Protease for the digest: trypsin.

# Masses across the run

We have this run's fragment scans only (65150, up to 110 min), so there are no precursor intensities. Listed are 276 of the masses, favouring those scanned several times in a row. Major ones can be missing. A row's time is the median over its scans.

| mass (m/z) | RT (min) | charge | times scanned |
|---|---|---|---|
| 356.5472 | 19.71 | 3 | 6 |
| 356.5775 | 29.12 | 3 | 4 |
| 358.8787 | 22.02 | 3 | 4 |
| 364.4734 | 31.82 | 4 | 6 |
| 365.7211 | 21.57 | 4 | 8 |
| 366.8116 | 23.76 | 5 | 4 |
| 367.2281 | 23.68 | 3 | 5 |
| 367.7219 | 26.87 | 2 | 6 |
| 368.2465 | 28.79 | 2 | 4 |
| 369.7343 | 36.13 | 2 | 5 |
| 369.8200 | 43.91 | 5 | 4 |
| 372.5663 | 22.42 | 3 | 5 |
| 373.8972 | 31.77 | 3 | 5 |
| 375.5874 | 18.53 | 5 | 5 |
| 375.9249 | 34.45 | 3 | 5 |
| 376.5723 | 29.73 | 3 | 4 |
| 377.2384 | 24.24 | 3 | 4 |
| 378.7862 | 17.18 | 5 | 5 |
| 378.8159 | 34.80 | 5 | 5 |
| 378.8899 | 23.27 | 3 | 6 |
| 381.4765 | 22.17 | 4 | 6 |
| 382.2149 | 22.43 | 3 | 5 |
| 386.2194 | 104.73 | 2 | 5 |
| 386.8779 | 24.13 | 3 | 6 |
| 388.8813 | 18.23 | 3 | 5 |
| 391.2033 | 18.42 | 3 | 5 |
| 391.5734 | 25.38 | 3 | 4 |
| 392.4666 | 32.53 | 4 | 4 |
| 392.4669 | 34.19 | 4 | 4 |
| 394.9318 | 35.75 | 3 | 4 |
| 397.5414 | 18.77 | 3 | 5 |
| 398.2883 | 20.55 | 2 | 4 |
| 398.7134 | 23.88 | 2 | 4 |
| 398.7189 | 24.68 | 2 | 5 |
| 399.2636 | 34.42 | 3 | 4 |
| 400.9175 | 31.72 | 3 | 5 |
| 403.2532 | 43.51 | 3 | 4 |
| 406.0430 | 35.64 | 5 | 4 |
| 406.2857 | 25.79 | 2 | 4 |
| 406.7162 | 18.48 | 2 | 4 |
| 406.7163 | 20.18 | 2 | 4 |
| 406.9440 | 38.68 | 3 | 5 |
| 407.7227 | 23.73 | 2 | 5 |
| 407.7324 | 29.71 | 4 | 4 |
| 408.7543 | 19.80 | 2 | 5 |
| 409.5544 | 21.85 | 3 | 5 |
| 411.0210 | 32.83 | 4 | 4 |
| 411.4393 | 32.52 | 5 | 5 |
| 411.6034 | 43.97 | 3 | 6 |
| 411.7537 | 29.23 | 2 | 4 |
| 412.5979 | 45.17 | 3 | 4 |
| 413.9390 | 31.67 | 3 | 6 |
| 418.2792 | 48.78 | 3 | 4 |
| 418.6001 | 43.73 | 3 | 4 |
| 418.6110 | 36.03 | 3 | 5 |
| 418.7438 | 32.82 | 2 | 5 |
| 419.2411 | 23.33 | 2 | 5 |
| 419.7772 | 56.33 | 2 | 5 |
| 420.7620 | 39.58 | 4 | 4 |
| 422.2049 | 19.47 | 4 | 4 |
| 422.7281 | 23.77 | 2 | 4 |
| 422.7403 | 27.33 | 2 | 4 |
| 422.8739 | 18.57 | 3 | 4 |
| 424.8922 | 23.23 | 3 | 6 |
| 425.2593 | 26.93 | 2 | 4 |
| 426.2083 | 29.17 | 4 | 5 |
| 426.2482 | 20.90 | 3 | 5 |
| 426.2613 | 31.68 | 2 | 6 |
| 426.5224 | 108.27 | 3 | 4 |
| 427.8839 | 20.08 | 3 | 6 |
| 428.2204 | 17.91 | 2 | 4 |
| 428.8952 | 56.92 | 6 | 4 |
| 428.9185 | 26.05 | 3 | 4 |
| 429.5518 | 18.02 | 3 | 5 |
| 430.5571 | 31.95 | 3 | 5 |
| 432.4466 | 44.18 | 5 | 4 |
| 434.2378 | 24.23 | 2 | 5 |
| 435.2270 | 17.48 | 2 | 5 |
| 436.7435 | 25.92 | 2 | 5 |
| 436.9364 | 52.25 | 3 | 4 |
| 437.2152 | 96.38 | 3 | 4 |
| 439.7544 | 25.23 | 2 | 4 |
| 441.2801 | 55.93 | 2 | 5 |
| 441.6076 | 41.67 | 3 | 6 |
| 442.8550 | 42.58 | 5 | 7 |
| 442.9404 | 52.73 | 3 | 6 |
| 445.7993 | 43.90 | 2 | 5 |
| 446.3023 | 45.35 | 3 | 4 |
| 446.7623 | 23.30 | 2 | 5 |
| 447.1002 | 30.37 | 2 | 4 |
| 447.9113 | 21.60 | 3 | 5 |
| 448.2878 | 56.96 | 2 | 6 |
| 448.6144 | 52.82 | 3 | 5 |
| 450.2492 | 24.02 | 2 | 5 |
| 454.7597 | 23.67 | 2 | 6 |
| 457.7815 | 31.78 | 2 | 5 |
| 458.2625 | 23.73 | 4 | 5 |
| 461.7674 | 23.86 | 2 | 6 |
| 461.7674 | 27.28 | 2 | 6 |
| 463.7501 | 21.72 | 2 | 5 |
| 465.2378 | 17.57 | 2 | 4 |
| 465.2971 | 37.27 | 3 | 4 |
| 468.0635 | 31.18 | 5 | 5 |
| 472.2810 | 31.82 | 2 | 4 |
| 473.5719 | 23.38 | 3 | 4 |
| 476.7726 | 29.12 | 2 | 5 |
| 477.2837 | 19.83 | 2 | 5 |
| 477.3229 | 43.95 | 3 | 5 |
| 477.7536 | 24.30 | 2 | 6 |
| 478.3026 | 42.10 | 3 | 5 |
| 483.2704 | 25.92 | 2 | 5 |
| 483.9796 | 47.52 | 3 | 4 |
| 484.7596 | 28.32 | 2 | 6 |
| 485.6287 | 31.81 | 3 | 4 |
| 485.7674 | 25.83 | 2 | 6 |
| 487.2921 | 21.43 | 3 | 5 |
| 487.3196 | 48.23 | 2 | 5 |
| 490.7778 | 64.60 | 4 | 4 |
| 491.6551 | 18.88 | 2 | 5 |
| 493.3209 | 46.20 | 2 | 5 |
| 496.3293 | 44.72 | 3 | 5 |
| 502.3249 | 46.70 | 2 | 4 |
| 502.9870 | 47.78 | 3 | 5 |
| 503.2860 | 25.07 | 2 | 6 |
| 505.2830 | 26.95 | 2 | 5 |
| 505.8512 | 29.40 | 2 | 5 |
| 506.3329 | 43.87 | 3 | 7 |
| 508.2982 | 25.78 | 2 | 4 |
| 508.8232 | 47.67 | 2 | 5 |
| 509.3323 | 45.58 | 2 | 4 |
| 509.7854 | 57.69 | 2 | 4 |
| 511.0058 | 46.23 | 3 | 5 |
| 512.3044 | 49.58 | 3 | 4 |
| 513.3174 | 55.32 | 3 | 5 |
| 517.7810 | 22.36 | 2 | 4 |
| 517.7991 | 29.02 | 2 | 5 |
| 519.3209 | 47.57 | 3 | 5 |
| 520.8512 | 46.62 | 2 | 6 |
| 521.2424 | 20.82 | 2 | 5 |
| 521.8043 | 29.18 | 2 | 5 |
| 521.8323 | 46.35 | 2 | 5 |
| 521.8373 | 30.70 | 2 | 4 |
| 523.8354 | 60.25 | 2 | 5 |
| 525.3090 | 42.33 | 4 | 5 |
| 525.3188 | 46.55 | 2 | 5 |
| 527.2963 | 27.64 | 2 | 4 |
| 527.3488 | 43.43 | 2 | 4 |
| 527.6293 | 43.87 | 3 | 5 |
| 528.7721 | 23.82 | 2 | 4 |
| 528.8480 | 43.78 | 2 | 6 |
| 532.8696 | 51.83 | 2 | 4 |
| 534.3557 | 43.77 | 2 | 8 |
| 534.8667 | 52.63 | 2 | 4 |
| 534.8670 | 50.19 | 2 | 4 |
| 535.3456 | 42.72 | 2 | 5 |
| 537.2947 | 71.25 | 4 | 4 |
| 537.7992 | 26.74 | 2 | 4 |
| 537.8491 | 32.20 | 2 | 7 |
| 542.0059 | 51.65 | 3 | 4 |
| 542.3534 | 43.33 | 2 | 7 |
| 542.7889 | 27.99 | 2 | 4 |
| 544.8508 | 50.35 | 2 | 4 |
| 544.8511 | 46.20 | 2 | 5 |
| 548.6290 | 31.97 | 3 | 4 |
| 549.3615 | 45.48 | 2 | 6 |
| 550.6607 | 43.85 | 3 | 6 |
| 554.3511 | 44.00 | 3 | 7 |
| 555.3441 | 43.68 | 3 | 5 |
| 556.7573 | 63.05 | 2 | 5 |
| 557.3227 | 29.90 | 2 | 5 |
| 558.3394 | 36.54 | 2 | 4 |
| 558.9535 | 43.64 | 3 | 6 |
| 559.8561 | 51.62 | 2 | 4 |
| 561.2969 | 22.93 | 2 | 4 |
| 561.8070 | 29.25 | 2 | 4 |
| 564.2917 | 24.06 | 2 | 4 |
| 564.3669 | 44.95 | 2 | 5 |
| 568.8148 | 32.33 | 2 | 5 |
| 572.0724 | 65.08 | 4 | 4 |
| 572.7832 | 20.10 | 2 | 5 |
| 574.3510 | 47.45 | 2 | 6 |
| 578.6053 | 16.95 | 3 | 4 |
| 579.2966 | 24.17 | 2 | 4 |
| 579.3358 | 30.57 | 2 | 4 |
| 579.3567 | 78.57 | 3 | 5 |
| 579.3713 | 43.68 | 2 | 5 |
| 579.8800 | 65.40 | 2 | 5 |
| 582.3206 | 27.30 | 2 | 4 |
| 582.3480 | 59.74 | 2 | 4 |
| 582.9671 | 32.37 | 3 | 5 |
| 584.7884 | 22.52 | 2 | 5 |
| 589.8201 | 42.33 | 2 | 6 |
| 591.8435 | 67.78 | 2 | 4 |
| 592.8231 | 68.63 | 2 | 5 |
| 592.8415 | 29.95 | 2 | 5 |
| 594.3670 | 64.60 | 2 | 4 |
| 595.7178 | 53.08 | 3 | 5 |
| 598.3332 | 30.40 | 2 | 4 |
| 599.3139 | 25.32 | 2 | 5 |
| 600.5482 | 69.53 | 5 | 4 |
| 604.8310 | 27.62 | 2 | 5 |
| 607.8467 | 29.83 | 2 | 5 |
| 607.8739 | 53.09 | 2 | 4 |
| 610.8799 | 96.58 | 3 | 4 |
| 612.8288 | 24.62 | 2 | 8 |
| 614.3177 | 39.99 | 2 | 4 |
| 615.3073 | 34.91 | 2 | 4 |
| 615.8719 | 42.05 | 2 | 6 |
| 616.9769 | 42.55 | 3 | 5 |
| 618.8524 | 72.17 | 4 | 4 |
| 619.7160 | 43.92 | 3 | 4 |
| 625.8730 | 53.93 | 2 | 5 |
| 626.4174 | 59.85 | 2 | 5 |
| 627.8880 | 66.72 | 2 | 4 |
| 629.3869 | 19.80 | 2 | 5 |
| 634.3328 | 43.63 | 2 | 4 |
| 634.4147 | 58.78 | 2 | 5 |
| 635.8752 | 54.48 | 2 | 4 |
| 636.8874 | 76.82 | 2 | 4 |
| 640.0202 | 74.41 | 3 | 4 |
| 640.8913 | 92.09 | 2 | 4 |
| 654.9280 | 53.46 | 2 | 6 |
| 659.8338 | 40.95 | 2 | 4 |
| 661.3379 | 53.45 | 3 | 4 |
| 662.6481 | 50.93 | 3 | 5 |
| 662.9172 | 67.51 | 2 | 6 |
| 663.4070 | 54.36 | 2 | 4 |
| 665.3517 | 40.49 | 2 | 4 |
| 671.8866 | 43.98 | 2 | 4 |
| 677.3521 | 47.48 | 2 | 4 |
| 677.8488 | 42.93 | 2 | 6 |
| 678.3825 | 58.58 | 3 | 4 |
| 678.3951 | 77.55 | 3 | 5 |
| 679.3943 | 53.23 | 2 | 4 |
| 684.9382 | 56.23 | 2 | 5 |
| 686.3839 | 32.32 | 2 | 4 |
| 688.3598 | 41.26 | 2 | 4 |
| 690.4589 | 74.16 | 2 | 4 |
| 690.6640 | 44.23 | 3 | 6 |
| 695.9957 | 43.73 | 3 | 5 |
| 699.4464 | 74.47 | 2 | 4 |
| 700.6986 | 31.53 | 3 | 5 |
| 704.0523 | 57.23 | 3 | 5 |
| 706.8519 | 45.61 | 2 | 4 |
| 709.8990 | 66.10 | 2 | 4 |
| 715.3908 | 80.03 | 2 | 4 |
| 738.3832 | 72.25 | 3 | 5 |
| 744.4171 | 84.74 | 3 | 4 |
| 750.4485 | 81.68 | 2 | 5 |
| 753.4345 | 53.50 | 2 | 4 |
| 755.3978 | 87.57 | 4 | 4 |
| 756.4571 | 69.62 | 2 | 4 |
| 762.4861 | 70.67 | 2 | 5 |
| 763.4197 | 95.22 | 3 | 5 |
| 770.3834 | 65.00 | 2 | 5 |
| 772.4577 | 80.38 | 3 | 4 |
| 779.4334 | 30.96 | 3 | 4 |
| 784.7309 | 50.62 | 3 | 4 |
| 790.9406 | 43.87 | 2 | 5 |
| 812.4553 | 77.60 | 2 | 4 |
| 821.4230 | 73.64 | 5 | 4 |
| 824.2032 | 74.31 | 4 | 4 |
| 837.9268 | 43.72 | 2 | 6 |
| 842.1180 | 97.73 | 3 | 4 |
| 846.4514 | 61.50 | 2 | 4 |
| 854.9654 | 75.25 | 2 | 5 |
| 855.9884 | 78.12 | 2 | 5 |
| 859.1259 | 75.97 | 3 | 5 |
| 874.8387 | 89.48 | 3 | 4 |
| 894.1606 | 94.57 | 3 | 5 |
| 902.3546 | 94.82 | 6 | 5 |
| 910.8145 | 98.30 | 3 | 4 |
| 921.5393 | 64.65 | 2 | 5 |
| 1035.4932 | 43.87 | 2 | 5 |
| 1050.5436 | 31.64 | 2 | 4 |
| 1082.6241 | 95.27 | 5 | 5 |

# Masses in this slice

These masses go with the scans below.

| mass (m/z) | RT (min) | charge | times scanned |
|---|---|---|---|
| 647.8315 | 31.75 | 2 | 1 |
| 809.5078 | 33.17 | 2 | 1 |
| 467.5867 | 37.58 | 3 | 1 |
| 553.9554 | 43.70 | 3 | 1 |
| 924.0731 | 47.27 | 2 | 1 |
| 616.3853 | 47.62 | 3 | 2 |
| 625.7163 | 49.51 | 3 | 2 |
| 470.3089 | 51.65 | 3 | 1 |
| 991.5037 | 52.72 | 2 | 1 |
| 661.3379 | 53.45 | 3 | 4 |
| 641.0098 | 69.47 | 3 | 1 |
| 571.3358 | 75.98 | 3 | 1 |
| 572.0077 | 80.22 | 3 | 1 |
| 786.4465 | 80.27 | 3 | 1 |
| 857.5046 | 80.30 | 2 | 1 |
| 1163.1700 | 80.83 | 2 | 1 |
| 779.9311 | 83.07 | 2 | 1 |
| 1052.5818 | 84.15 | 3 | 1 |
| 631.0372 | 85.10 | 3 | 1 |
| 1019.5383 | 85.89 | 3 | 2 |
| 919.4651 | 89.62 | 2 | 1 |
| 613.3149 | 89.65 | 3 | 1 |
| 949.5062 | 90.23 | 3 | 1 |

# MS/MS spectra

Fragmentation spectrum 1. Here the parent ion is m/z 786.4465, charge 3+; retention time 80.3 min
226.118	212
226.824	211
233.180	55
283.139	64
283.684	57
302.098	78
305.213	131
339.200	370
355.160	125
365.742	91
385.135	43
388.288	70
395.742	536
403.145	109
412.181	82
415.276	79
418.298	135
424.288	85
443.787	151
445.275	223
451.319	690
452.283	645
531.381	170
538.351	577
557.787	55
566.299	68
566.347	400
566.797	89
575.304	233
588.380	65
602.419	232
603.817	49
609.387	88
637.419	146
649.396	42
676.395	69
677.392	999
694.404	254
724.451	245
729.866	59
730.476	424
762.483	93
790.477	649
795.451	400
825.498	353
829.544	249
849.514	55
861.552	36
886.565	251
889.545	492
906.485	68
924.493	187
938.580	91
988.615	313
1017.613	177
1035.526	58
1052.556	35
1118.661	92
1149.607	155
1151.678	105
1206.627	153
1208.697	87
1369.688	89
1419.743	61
Assignment: (+304.21)-LLAQVGMTN(+0.98)GEITSVSK(+304.21)
Match confidence: 0.95
Marked peaks: 451.319 -> y(1), 538.351 -> y(2), 730.476 -> b(4), 825.498 -> y(5), 886.565 -> b(6), 829.544 -> b(5), 724.451 -> y(4), 602.419 -> b(3), 1017.613 -> b(7), 531.381 -> b(2), 637.419 -> y(3), 418.298 -> b(1), 305.213 -> intact tag, 403.145 -> TN(+0.98)GE internal, 1118.661 -> b(8), 938.580 -> y(6), 302.098 -> N(+0.98)GE internal, 1419.743 -> b(11)

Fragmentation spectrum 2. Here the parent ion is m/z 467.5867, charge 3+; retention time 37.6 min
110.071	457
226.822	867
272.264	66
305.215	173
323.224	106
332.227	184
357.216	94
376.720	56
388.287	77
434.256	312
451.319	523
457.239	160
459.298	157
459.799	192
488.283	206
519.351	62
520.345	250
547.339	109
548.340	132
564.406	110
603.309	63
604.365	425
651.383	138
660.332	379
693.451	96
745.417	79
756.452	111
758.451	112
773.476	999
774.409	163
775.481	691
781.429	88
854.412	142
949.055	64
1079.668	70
Assignment: (+304.21)-EIGHGN(+0.98)LAER
Match confidence: 0.99
Marked peaks: 110.071 -> Imm-H, 604.365 -> b(3), 660.332 -> y(6), 434.256 -> b(1), 488.283 -> y(4), 305.215 -> intact tag, 457.239 -> b(6)^2+, 854.412 -> y(8), 547.339 -> b(2), 603.309 -> y(5), 519.351 -> a(2)

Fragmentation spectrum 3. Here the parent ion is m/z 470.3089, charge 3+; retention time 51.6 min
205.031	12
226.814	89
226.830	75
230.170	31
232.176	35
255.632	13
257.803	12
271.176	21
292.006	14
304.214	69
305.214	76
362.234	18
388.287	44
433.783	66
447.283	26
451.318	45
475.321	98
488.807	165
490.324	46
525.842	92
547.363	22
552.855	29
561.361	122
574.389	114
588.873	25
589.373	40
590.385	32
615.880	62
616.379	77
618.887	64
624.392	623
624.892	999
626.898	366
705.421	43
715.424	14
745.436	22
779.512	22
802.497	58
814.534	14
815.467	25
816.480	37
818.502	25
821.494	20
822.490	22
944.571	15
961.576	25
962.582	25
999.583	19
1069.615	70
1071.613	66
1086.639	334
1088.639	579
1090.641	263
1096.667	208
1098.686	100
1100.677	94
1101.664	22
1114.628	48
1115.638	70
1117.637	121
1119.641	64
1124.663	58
Assignment: (+304.21)-GLVIDRK(+304.21)
Match confidence: 0.55
Other possibilities: none of these (prob. 0.45)
Marked peaks: 574.389 -> b(3), 475.321 -> b(2), 305.214 -> intact tag, 304.214 -> y(2)^2+, 802.497 -> b(5), 451.318 -> y(1), 705.421 -> y(3)-NH3, 590.385 -> y(2)-NH3, 818.502 -> y(4)-NH3, 362.234 -> b(1)

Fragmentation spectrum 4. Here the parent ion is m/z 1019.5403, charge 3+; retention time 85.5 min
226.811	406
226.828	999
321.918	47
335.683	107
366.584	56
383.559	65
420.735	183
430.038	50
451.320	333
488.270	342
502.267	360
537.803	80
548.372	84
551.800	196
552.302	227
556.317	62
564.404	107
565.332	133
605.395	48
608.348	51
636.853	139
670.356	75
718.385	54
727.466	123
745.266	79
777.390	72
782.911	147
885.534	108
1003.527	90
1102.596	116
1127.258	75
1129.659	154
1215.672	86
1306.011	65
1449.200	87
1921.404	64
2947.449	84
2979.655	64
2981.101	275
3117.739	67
Assignment: (+304.21)-NHNLGYVLGYEYAEPFGTYLK(+304.21)
Match confidence: 0.99
Marked peaks: 502.267 -> b(6)^2+, 451.320 -> y(1), 552.302 -> b(7)^2+ iso1, 551.800 -> b(7)^2+, 420.735 -> b(5)^2+, 1129.659 -> y(7), 782.911 -> b(11)^2+, 636.853 -> b(9)^2+, 565.332 -> y(7)^2+, 727.466 -> y(3), 1102.596 -> b(7), 885.534 -> y(5), 564.404 -> y(2), 335.683 -> b(3)^2+, 1003.527 -> b(6), 1215.672 -> b(8), 670.356 -> b(3), 556.317 -> b(2), 718.385 -> b(10)^2+, 608.348 -> b(8)^2+

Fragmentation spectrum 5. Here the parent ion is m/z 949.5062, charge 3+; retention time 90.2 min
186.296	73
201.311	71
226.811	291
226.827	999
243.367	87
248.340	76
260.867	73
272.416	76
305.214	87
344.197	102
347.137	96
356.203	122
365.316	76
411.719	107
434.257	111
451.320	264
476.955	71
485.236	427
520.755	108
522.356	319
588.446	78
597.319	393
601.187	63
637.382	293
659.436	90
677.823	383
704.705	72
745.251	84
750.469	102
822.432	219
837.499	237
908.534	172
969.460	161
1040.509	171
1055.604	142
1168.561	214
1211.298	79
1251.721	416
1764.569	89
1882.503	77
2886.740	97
Assignment: (+304.21)-EYPQM(+15.99)AQWLQPVFASLDAK(+304.21)
Match confidence: 0.99
Marked peaks: 1251.721 -> y(9), 597.319 -> b(2), 522.356 -> y(2), 637.382 -> y(3), 451.320 -> y(1), 837.499 -> y(5), 822.432 -> b(4), 1168.561 -> b(7), 908.534 -> y(6), 1040.509 -> b(6), 969.460 -> b(5), 1055.604 -> y(7), 434.257 -> b(1), 344.197 -> PVF internal, 750.469 -> y(4), 347.137 -> QM(+15.99)A internal, 305.214 -> intact tag

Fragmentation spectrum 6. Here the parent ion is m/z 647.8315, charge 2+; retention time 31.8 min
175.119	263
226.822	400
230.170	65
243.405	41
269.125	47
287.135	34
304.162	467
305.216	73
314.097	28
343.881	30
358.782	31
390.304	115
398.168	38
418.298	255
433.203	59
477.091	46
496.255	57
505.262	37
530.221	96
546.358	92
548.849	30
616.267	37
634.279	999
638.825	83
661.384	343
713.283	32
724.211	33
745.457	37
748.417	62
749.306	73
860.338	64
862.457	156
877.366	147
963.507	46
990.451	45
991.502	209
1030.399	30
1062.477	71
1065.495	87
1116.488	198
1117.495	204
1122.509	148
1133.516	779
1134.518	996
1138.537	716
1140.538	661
Assignment: (+304.21)-LQDSNEER
Match confidence: 0.99
Marked peaks: 634.279 -> y(5), 304.162 -> y(2), 661.384 -> b(3), 175.119 -> y(1), 418.298 -> b(1), 991.502 -> b(6), 862.457 -> b(5), 877.366 -> y(7), 390.304 -> a(1), 530.221 -> y(4)-NH3, 546.358 -> b(2), 638.825 -> precursor-H2O^2+, 749.306 -> y(6), 305.216 -> intact tag, 860.338 -> y(7)-NH3, 748.417 -> b(4), 433.203 -> y(3), 963.507 -> a(6), 616.267 -> y(5)-H2O, 287.135 -> y(2)-NH3

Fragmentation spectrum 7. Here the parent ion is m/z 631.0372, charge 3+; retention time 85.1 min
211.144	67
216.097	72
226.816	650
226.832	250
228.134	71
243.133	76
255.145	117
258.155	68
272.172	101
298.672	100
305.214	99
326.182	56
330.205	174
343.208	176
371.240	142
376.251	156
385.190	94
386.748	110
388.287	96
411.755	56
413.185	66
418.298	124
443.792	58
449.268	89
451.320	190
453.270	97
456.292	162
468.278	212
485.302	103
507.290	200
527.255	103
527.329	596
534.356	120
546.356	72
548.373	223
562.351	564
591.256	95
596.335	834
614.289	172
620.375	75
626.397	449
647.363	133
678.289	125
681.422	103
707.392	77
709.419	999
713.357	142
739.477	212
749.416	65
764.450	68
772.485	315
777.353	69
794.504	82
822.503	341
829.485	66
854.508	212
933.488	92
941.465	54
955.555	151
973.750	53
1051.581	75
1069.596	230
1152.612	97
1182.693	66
Assignment: (+304.21)-YQLLNTDLVAIAPR
Match confidence: 0.99
Marked peaks: 709.419 -> b(3), 596.335 -> b(2), 527.329 -> y(5), 626.397 -> y(6), 822.503 -> b(4), 1069.596 -> y(10), 854.508 -> y(8), 739.477 -> y(7), 468.278 -> b(1), 343.208 -> y(3), 456.292 -> y(4), 955.555 -> y(9), 255.145 -> y(2)-NH3, 681.422 -> a(3), 272.172 -> y(2), 305.214 -> intact tag, 1152.612 -> b(7), 794.504 -> a(4), 1051.581 -> y(10)-H2O, 216.097 -> NT internal, 228.134 -> LN internal, 1182.693 -> y(11), 326.182 -> y(3)-NH3

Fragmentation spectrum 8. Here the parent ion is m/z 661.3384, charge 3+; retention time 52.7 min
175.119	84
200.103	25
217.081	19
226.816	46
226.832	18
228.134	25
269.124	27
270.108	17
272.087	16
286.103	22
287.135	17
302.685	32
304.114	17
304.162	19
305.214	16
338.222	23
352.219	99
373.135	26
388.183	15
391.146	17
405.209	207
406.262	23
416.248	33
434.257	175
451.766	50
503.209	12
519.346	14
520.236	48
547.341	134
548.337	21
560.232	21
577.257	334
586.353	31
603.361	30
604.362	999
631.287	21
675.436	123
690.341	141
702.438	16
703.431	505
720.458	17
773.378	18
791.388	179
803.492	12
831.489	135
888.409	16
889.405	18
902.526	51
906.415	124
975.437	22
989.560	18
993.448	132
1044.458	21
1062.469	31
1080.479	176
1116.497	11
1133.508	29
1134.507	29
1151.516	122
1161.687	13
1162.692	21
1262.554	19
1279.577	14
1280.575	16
Assignment: (+304.21)-ELGVQASSDTIGDTER
Match confidence: 0.99
Marked peaks: 604.362 -> b(3), 703.431 -> b(4), 577.257 -> y(5), 405.209 -> y(3), 791.388 -> y(7), 1080.479 -> y(10), 434.257 -> b(1), 690.341 -> y(6), 831.489 -> b(5), 547.341 -> b(2), 993.448 -> y(9), 906.415 -> y(8), 675.436 -> a(4), 1151.516 -> y(11), 175.119 -> y(1), 902.526 -> b(6), 520.236 -> y(4), 586.353 -> b(3)-H2O, 1062.469 -> y(10)-H2O, 1134.507 -> y(11)-H2O iso1, 1133.508 -> y(11)-H2O, 228.134 -> VQ internal, 200.103 -> QA internal, 406.262 -> a(1), 286.103 -> SDT-H2O internal, 975.437 -> y(9)-H2O, 560.232 -> y(5)-NH3, 631.287 -> y(12)-H2O^2+, 217.081 -> DT internal, 304.162 -> y(2), 1262.554 -> y(12)-NH3, 989.560 -> b(7), 773.378 -> y(7)-H2O, 889.405 -> y(8)-H2O iso1, 304.114 -> SDT internal, 287.135 -> y(2)-NH3, 391.146 -> SSDT internal, 1280.575 -> y(12) iso1, 888.409 -> y(8)-H2O, 305.214 -> intact tag, 388.183 -> y(3)-NH3, 1279.577 -> y(12), 519.346 -> a(2), 803.492 -> a(5), 503.209 -> y(4)-NH3

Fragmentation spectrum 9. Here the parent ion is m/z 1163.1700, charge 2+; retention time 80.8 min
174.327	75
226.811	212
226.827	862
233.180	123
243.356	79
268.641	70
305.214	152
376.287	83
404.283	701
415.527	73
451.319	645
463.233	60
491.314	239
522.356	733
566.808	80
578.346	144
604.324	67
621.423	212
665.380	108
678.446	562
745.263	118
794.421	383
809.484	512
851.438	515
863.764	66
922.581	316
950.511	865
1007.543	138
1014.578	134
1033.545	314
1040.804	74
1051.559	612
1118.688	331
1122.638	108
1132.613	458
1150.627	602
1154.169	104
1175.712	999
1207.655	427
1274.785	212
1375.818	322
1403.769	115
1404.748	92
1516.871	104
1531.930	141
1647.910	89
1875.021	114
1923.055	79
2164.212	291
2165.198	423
Assignment: (+304.21)-VSSSEGVTVGPVLMGVAK(+304.21)
Match confidence: 0.99
Marked peaks: 1175.712 -> y(9), 950.511 -> b(7), 522.356 -> y(2), 404.283 -> b(1), 451.319 -> y(1), 1051.559 -> b(8), 1150.627 -> b(9), 678.446 -> y(4), 851.438 -> b(6), 809.484 -> y(5), 1132.613 -> b(9)-H2O, 1207.655 -> b(10), 794.421 -> b(5), 1118.688 -> y(8), 1375.818 -> y(11), 922.581 -> y(6), 1033.545 -> b(8)-H2O, 491.314 -> b(2), 1274.785 -> y(10), 621.423 -> y(3), 305.214 -> intact tag, 578.346 -> b(3), 1531.930 -> y(13), 1403.769 -> b(12), 1875.021 -> b(17), 1122.638 -> a(9), 665.380 -> b(4), 1154.169 -> precursor-H2O^2+, 1647.910 -> b(14), 376.287 -> a(1)

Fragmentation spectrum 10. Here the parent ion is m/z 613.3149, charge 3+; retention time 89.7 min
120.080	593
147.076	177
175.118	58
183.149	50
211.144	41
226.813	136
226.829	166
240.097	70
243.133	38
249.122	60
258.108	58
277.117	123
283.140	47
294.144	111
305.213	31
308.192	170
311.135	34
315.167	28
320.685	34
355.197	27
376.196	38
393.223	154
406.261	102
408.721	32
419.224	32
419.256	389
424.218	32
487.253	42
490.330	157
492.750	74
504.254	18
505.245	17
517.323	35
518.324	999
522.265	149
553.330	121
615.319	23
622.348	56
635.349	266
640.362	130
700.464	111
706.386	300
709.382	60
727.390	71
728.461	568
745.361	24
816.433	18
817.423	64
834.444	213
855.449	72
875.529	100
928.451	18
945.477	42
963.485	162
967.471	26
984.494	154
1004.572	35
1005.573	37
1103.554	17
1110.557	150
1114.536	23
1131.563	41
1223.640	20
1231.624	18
Assignment: (+304.21)-TFSSQEFVNSLFQ
Match confidence: 0.99
Marked peaks: 120.080 -> Imm-F, 147.076 -> y(1), 984.494 -> b(6), 640.362 -> b(3), 277.117 -> y(2)-NH3, 553.330 -> b(2), 294.144 -> y(2), 406.261 -> b(1), 855.449 -> b(5), 727.390 -> b(4), 709.382 -> b(4)-H2O, 622.348 -> b(3)-H2O, 1131.563 -> b(7), 305.213 -> intact tag, 315.167 -> NSL internal, 967.471 -> b(6)-NH3, 1114.536 -> b(7)-NH3

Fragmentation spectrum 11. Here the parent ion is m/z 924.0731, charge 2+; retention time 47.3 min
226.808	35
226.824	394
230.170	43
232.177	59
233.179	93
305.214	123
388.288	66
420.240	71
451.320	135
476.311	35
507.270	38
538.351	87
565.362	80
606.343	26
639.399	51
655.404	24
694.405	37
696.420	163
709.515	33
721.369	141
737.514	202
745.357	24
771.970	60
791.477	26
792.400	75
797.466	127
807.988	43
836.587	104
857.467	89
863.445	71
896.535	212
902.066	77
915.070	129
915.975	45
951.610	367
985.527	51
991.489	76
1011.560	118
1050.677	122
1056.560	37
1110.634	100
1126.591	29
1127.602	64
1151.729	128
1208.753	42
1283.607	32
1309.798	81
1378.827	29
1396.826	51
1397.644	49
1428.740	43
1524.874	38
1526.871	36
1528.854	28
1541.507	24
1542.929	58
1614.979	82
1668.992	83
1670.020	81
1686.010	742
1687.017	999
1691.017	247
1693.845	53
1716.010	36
Assignment: (+304.21)-K(+304.21)VDVTGTSK(+304.21)
Match confidence: 0.99
Marked peaks: 951.610 -> b(3), 896.535 -> y(6), 737.514 -> b(1), 696.420 -> y(4), 451.320 -> y(1), 915.070 -> precursor-H2O^2+, 1151.729 -> b(5), 797.466 -> y(5), 305.214 -> intact tag, 1050.677 -> b(4), 1011.560 -> y(7), 836.587 -> b(2), 1110.634 -> y(8), 538.351 -> y(2), 1309.798 -> b(7), 1396.826 -> b(8), 639.399 -> y(3), 1208.753 -> b(6), 709.515 -> a(1), 1378.827 -> b(8)-H2O, 655.404 -> b(7)^2+
Probably co-isolated: (+304.21)-DSVDAAQYENK(+304.21) [z=2] - 507.270 -> b(2), 565.362 -> y(2), 606.343 -> b(3), 694.405 -> y(3), 721.369 -> b(4), 792.400 -> b(5), 857.467 -> y(4), 863.445 -> b(6), 985.527 -> y(5), 1056.560 -> y(6), 1127.602 -> y(7), 1283.607 -> b(9), 1397.644 -> b(10)

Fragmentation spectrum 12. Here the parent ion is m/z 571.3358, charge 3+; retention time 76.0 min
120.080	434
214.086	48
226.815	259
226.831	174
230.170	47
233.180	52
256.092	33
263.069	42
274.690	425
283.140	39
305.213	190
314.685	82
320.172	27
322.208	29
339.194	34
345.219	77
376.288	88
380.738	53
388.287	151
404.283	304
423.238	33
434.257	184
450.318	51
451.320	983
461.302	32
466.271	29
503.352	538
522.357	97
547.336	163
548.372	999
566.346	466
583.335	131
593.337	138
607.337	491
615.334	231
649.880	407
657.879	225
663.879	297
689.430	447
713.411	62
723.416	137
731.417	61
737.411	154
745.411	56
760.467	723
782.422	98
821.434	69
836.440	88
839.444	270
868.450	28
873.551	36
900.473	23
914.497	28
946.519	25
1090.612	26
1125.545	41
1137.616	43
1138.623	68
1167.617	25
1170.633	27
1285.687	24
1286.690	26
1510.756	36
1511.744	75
Assignment: (+304.21)-VVWAIGSEDK(+304.21)
Match confidence: 0.99
Marked peaks: 451.320 -> y(1), 760.467 -> b(4), 503.352 -> b(2), 566.346 -> y(2), 689.430 -> b(3), 404.283 -> b(1), 839.444 -> y(5), 305.213 -> intact tag, 782.422 -> y(4), 376.288 -> a(1), 821.434 -> y(5)-H2O, 873.551 -> b(5), 339.194 -> y(3)-H2O^2+

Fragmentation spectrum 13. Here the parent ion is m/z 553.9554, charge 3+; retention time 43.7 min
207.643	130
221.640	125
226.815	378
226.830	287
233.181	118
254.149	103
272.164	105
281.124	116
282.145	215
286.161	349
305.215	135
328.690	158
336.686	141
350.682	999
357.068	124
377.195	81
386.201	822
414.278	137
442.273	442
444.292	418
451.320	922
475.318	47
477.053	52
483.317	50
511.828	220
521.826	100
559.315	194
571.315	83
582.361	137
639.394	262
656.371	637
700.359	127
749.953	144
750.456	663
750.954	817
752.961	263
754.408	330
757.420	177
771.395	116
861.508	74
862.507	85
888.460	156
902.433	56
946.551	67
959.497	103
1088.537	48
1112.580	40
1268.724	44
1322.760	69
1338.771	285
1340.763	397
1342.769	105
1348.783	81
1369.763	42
Assignment: (+304.21)-HEEAMTPDAVVR isolated at M+1
Match confidence: 0.99
Marked peaks: 350.682 -> b(3)^2+, 386.201 -> b(4)^2+, 656.371 -> y(6), 442.273 -> b(1), 444.292 -> y(4), 286.161 -> b(2)^2+, 559.315 -> y(5), 757.420 -> y(7), 328.690 -> y(6)^2+, 888.460 -> y(8), 414.278 -> a(1), 305.215 -> intact tag, 700.359 -> b(3), 221.640 -> b(1)^2+, 771.395 -> b(4), 959.497 -> y(9), 571.315 -> b(2), 377.195 -> b(4)-H2O^2+, 902.433 -> b(5), 1088.537 -> y(10)

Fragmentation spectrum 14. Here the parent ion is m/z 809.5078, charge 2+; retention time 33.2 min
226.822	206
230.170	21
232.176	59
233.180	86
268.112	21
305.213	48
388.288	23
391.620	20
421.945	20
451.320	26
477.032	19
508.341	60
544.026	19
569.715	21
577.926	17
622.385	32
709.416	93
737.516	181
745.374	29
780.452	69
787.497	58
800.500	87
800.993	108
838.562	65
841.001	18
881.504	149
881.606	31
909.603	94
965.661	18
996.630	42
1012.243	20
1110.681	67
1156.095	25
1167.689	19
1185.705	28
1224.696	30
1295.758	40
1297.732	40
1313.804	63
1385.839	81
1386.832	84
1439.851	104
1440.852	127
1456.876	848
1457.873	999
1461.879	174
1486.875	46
Assignment: (+304.21)-K(+304.21)TASNGK(+304.21)
Match confidence: 0.99
Marked peaks: 737.516 -> b(1), 881.504 -> y(6), 800.993 -> precursor-NH3^2+, 909.603 -> b(3), 709.416 -> y(4), 800.500 -> precursor-H2O^2+, 780.452 -> y(5), 1110.681 -> b(5), 838.562 -> b(2), 508.341 -> y(2), 305.213 -> intact tag, 996.630 -> b(4), 622.385 -> y(3), 881.606 -> a(3), 451.320 -> y(1), 1167.689 -> b(6)

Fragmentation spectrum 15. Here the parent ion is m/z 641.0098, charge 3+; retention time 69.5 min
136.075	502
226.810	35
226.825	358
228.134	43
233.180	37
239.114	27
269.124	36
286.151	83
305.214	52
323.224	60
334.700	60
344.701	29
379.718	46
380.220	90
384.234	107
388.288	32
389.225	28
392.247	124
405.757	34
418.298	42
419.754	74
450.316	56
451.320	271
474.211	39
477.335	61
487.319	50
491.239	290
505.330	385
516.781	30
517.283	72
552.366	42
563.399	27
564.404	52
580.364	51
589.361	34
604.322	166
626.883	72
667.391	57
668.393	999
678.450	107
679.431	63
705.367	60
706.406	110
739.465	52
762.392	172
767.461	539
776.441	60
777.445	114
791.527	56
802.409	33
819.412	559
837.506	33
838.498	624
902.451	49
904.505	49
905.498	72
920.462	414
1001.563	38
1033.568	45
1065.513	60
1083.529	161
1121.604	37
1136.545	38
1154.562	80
Assignment: (+304.21)-SIYVAYTGGTIGMQR
Match confidence: 0.99
Marked peaks: 668.393 -> b(3), 838.498 -> b(5), 819.412 -> y(8), 767.461 -> b(4), 136.075 -> Imm-Y, 920.462 -> y(9), 505.330 -> b(2), 491.239 -> y(4), 762.392 -> y(7), 604.322 -> y(5), 1083.529 -> y(10), 392.247 -> b(1), 286.151 -> y(2)-NH3, 1154.562 -> y(11), 477.335 -> a(2), 1065.513 -> y(10)-H2O, 705.367 -> y(6), 305.214 -> intact tag, 739.465 -> a(4), 487.319 -> b(2)-H2O, 902.451 -> y(9)-H2O, 474.211 -> y(4)-NH3, 1001.563 -> b(6), 1136.545 -> y(11)-H2O
Probably co-isolated: (+304.21)-GSLGSAQQVINLK(+304.21) [z=3] - 451.320 -> y(1), 564.404 -> y(2), 678.450 -> y(3), 706.406 -> b(5), 777.445 -> b(6), 791.527 -> y(4), 905.498 -> b(7)

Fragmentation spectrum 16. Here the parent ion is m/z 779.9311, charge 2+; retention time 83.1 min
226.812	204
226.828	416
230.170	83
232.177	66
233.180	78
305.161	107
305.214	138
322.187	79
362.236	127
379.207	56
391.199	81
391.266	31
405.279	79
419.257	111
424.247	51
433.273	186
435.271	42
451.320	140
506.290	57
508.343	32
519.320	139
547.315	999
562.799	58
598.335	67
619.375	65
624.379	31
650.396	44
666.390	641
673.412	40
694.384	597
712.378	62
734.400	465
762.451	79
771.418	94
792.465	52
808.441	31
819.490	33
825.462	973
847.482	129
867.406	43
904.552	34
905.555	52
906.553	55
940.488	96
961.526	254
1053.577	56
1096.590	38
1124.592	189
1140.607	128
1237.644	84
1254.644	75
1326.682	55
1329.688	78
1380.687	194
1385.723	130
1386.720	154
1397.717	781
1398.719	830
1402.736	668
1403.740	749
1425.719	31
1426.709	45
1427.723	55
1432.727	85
Assignment: (+304.21)-NSLDLNYIFR
Match confidence: 0.99
Marked peaks: 825.462 -> y(6), 734.400 -> b(4), 961.526 -> b(6), 1124.592 -> b(7), 305.214 -> intact tag, 847.482 -> b(5), 1140.607 -> y(9), 419.257 -> b(1), 305.161 -> y(2)-NH3, 940.488 -> y(7), 771.418 -> precursor-NH3^2+, 391.199 -> LNY internal, 322.187 -> y(2), 598.335 -> y(4), 619.375 -> b(3), 712.378 -> y(5), 506.290 -> b(2), 1053.577 -> y(8), 435.271 -> y(3), 1096.590 -> a(7), 819.490 -> a(5), 391.266 -> a(1), 808.441 -> y(6)-NH3

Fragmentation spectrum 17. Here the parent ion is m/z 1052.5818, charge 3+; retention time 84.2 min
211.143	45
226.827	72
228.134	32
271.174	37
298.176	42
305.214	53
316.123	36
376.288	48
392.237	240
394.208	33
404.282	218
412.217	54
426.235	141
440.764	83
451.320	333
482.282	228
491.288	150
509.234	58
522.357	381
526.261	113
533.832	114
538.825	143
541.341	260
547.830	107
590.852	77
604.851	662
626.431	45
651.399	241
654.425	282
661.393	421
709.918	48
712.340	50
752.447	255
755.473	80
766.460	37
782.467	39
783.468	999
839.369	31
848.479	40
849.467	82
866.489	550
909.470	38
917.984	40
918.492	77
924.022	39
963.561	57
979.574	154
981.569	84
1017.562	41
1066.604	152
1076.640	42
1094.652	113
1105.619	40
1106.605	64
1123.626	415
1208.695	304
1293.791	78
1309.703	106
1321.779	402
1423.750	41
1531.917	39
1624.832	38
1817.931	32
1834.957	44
Assignment: (+304.21)-VHLEPTINLPLSNNWGSINTEAK(+304.21)
Match confidence: 0.99
Marked peaks: 783.468 -> b(4), 604.851 -> b(8)^2+, 866.489 -> y(5), 661.393 -> b(9)^2+, 1123.626 -> y(8), 1321.779 -> b(9), 522.357 -> y(2), 451.320 -> y(1), 1208.695 -> b(8), 654.425 -> b(3), 541.341 -> b(2), 752.447 -> y(4), 651.399 -> y(3), 392.237 -> b(4)^2+, 482.282 -> b(6)-H2O^2+, 404.282 -> b(1), 979.574 -> y(6), 1066.604 -> y(7), 491.288 -> b(6)^2+, 538.825 -> b(7)-H2O^2+, 426.235 -> PTIN internal, 1094.652 -> b(7), 526.261 -> PLSNN internal, 547.830 -> b(7)^2+, 1309.703 -> y(9), 981.569 -> b(6), 440.764 -> b(5)^2+, 849.467 -> y(5)-NH3, 755.473 -> a(4), 1293.791 -> a(9), 918.492 -> y(14)^2+ iso1, 1106.605 -> y(8)-NH3, 963.561 -> b(6)-H2O, 412.217 -> PLSN internal, 305.214 -> intact tag, 712.340 -> PLSNNW internal, 709.918 -> b(10)^2+, 376.288 -> a(1), 211.143 -> LP internal, 626.431 -> a(3), 1834.957 -> y(14), 298.176 -> PLS internal, 1076.640 -> b(7)-H2O, 1423.750 -> y(10), 848.479 -> y(5)-H2O, 1105.619 -> y(8)-H2O, 917.984 -> y(14)^2+, 1531.917 -> b(11), 924.022 -> b(14)^2+, 1624.832 -> y(12), 909.470 -> y(14)-NH3^2+, 766.460 -> b(11)^2+, 271.174 -> b(2)^2+, 316.123 -> SNN internal, 1817.931 -> y(14)-NH3, 228.134 -> IN internal

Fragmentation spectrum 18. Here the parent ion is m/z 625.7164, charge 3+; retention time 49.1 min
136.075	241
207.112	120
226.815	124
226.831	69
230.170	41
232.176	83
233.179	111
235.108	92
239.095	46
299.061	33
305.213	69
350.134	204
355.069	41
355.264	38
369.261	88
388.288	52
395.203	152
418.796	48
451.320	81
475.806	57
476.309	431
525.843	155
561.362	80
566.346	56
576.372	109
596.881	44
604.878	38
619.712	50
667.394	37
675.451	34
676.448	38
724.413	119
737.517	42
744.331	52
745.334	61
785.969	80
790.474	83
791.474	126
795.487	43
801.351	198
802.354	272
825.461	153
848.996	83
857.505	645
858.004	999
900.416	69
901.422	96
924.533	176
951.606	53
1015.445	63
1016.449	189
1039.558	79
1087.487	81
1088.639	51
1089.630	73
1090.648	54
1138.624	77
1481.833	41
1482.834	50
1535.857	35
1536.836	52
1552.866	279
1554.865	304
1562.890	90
Compared with scan 11, this peptide measures about 28.00 Da heavier. The peaks in common include scan 11's b(1), b(3) and y(1). Moved by the same mass: that scan's y(2) to 566.346, y(3) to 667.394, y(4) to 724.413, y(5) to 825.461, y(6) to 924.533.
Assignment: (+304.21)-K(+304.21)VDVTGTS(+27.99)K(+304.21)
Match confidence: 0.90
Marked peaks: 476.309 -> b(3)^2+, 924.533 -> y(6), 525.843 -> b(4)^2+, 825.461 -> y(5), 724.413 -> y(4), 576.372 -> b(5)^2+, 369.261 -> b(1)^2+, 451.320 -> y(1), 1039.558 -> y(7), 1138.624 -> y(8), 305.213 -> intact tag, 566.346 -> y(2), 951.606 -> b(3), 619.712 -> precursor-H2O^3+, 418.796 -> b(2)^2+, 737.517 -> b(1), 604.878 -> b(6)^2+, 667.394 -> y(3)

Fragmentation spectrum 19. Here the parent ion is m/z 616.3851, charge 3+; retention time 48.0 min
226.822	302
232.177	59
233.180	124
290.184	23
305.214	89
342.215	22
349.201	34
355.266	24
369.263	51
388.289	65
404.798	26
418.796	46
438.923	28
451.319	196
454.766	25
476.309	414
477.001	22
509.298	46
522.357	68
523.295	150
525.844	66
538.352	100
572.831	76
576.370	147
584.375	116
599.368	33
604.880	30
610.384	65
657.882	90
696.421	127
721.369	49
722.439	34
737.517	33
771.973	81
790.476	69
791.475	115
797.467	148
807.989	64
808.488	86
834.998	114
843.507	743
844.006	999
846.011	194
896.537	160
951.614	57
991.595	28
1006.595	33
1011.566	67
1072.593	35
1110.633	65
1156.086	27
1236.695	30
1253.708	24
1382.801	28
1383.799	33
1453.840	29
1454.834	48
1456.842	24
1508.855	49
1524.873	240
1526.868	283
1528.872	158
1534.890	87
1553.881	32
The same neutral mass as scan 11, at another charge. Shared peaks include scan 11's b(3), y(1), y(2), y(4), y(5), y(6), y(7) and y(8).
Assignment: (+304.21)-K(+304.21)VDVTGTSK(+304.21)
Match confidence: 0.99
Marked peaks: 476.309 -> b(3)^2+, 451.319 -> y(1), 896.537 -> y(6), 797.467 -> y(5), 576.370 -> b(5)^2+, 696.421 -> y(4), 538.352 -> y(2), 305.214 -> intact tag, 1011.566 -> y(7), 525.844 -> b(4)^2+, 610.384 -> precursor-H2O^3+, 1110.633 -> y(8), 951.614 -> b(3), 369.263 -> b(1)^2+, 418.796 -> b(2)^2+, 737.517 -> b(1), 604.880 -> b(6)^2+

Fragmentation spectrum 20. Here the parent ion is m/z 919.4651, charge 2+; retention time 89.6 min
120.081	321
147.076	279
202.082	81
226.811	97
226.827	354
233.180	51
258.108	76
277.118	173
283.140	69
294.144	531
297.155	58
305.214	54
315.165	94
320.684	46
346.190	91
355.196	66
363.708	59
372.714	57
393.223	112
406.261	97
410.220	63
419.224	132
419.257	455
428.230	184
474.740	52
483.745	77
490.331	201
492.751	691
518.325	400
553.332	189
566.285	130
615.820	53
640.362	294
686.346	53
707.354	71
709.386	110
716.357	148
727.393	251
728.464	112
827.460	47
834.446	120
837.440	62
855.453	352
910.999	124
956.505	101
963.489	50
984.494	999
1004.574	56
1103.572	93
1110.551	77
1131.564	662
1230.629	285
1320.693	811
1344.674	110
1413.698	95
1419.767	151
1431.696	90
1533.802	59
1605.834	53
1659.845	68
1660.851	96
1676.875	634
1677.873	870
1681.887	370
Same neutral mass as scan 10, in a different charge state and at about the same time. Recurring here: scan 10's b(2), b(3), b(4), b(5), b(6), b(7), y(1) and y(2).
Assignment: (+304.21)-TFSSQEFVNSLFQ
Match confidence: 0.99
Marked peaks: 984.494 -> b(6), 1131.564 -> b(7), 294.144 -> y(2), 855.453 -> b(5), 120.081 -> Imm-F, 640.362 -> b(3), 1230.629 -> b(8), 147.076 -> y(1), 727.393 -> b(4), 553.332 -> b(2), 277.118 -> y(2)-NH3, 709.386 -> b(4)-H2O, 1344.674 -> b(9), 956.505 -> a(6), 406.261 -> b(1), 1413.698 -> b(10)-H2O, 315.165 -> NSL internal, 1103.572 -> a(7), 1431.696 -> b(10), 837.440 -> b(5)-H2O, 297.155 -> NSL-H2O internal, 305.214 -> intact tag, 827.460 -> a(5)
Probably co-isolated: (+304.21)-NVPLFEQALEFAR [z=2] - 393.223 -> y(3), 518.325 -> b(2), 728.464 -> b(4), 834.446 -> y(7), 963.489 -> y(8), 1004.574 -> b(6), 1110.551 -> y(9), 1320.693 -> y(11), 1419.767 -> y(12)

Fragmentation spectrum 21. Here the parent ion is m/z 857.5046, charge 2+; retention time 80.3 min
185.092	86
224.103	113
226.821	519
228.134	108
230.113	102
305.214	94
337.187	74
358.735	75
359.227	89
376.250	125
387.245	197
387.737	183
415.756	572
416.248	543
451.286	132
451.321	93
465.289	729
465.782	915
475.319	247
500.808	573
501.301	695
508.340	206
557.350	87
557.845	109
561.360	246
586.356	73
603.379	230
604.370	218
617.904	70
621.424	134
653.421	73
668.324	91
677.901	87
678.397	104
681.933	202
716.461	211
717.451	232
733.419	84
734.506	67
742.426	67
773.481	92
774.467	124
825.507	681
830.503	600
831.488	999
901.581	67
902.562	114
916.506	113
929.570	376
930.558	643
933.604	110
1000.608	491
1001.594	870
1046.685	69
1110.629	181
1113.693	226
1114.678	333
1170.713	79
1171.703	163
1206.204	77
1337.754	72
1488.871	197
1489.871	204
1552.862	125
Assignment: (+304.21)-M(+15.99)TDIAQLLGK(+304.21)
Match confidence: 0.90
Marked peaks: 825.507 -> precursor-CH4SO^2+, 508.340 -> y(2), 621.424 -> y(3), 916.506 -> b(6)-CH4SO, 933.604 -> y(6), 305.214 -> intact tag, 451.321 -> y(1), 668.324 -> b(3), 1046.685 -> y(7), 734.506 -> y(4)

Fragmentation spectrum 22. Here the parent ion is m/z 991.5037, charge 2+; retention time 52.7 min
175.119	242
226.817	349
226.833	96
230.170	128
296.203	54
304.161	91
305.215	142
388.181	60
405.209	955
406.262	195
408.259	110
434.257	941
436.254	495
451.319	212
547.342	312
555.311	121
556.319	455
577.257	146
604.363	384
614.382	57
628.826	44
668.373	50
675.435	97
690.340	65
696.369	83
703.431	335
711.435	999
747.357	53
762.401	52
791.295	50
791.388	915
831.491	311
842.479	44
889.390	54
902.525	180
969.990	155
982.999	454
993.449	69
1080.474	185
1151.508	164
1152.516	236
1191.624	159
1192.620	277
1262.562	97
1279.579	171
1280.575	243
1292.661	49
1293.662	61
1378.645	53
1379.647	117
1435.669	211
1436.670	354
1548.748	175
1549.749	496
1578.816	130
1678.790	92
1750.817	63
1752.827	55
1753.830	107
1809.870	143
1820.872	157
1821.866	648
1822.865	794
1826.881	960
The same neutral mass as scan 8, in a different charge state and at about the same time. Recurring here: scan 8's y(3), y(5), y(6), y(7), y(9), y(10), y(11) and y(12).
Assignment: (+304.21)-ELGVQASSDTIGDTER
Match confidence: 0.99
Marked peaks: 405.209 -> y(3), 434.257 -> b(1), 791.388 -> y(7), 982.999 -> precursor-NH3^2+, 604.363 -> b(3), 1436.670 -> y(14) iso1, 703.431 -> b(4), 547.342 -> b(2), 831.491 -> b(5), 1280.575 -> y(12) iso1, 175.119 -> y(1), 1435.669 -> y(14), 406.262 -> a(1), 1080.474 -> y(10), 902.525 -> b(6), 1548.748 -> y(15), 1279.579 -> y(12), 1151.508 -> y(11), 1191.624 -> b(9), 577.257 -> y(5), 305.215 -> intact tag, 675.435 -> a(4), 1262.562 -> y(12)-NH3, 304.161 -> y(2), 993.449 -> y(9), 690.340 -> y(6), 1293.662 -> b(10) iso1, 388.181 -> y(3)-NH3, 889.390 -> y(8)-NH3, 1378.645 -> y(13), 1292.661 -> b(10)

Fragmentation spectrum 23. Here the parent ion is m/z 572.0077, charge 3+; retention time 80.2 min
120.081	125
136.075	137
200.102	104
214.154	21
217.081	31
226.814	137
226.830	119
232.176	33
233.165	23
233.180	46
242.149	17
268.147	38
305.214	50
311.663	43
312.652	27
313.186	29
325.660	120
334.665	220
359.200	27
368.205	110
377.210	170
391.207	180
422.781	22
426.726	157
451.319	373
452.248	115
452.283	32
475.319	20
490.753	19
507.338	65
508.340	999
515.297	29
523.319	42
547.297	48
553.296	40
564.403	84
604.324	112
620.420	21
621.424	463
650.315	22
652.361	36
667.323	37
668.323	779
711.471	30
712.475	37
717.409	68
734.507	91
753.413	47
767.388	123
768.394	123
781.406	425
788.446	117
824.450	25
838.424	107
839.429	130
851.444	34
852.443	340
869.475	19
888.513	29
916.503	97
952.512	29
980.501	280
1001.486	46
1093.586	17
Same neutral mass as scan 21, at another charge and at about the same time. Recurring here: that scan's b(3), y(1), y(2), y(3) and y(4).
Assignment: (+304.21)-M(+15.99)TDIAQLLGK(+304.21)
Match confidence: 0.99
Marked peaks: 508.340 -> y(2), 668.323 -> b(3), 621.424 -> y(3), 781.406 -> b(4), 451.319 -> y(1), 852.443 -> b(5), 980.501 -> b(6), 788.446 -> b(5)-CH4SO, 452.248 -> b(1), 604.324 -> b(3)-CH4SO, 200.102 -> AQ internal, 916.503 -> b(6)-CH4SO, 734.507 -> y(4), 717.409 -> b(4)-CH4SO, 305.214 -> intact tag, 753.413 -> a(4), 553.296 -> b(2), 217.081 -> TD internal, 313.186 -> IAQ internal, 952.512 -> a(6), 824.450 -> a(5), 650.315 -> b(3)-H2O, 214.154 -> QL-CO internal, 242.149 -> QL internal, 1093.586 -> b(7)

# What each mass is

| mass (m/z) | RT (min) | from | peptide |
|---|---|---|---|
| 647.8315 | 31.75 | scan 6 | (+304.21)-LQDSNEER |
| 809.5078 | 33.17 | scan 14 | (+304.21)-K(+304.21)TASNGK(+304.21) |
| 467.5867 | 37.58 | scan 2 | (+304.21)-EIGHGN(+0.98)LAER |
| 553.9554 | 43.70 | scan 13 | (+304.21)-HEEAMTPDAVVR isolated at M+1 |
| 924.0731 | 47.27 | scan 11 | (+304.21)-K(+304.21)VDVTGTSK(+304.21) |
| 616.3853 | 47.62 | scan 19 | (+304.21)-K(+304.21)VDVTGTSK(+304.21) |
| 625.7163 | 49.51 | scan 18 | (+304.21)-K(+304.21)VDVTGTS(+27.99)K(+304.21) |
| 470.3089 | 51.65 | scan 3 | (+304.21)-GLVIDRK(+304.21) (uncertain) |
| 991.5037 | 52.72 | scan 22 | (+304.21)-ELGVQASSDTIGDTER |
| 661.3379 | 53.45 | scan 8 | (+304.21)-ELGVQASSDTIGDTER |
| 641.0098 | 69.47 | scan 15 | (+304.21)-SIYVAYTGGTIGMQR |
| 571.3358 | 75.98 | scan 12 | (+304.21)-VVWAIGSEDK(+304.21) |
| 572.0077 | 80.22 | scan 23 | (+304.21)-M(+15.99)TDIAQLLGK(+304.21) |
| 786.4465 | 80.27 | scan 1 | (+304.21)-LLAQVGMTN(+0.98)GEITSVSK(+304.21) |
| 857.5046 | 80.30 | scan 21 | (+304.21)-M(+15.99)TDIAQLLGK(+304.21) |
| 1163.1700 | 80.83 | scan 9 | (+304.21)-VSSSEGVTVGPVLMGVAK(+304.21) |
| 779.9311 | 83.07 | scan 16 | (+304.21)-NSLDLNYIFR |
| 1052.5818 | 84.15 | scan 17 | (+304.21)-VHLEPTINLPLSNNWGSINTEAK(+304.21) |
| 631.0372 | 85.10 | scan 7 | (+304.21)-YQLLNTDLVAIAPR |
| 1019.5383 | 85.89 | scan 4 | (+304.21)-NHNLGYVLGYEYAEPFGTYLK(+304.21) |
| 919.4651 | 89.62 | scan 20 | (+304.21)-TFSSQEFVNSLFQ |
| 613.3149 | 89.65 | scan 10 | (+304.21)-TFSSQEFVNSLFQ |
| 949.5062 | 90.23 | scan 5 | (+304.21)-EYPQM(+15.99)AQWLQPVFASLDAK(+304.21) |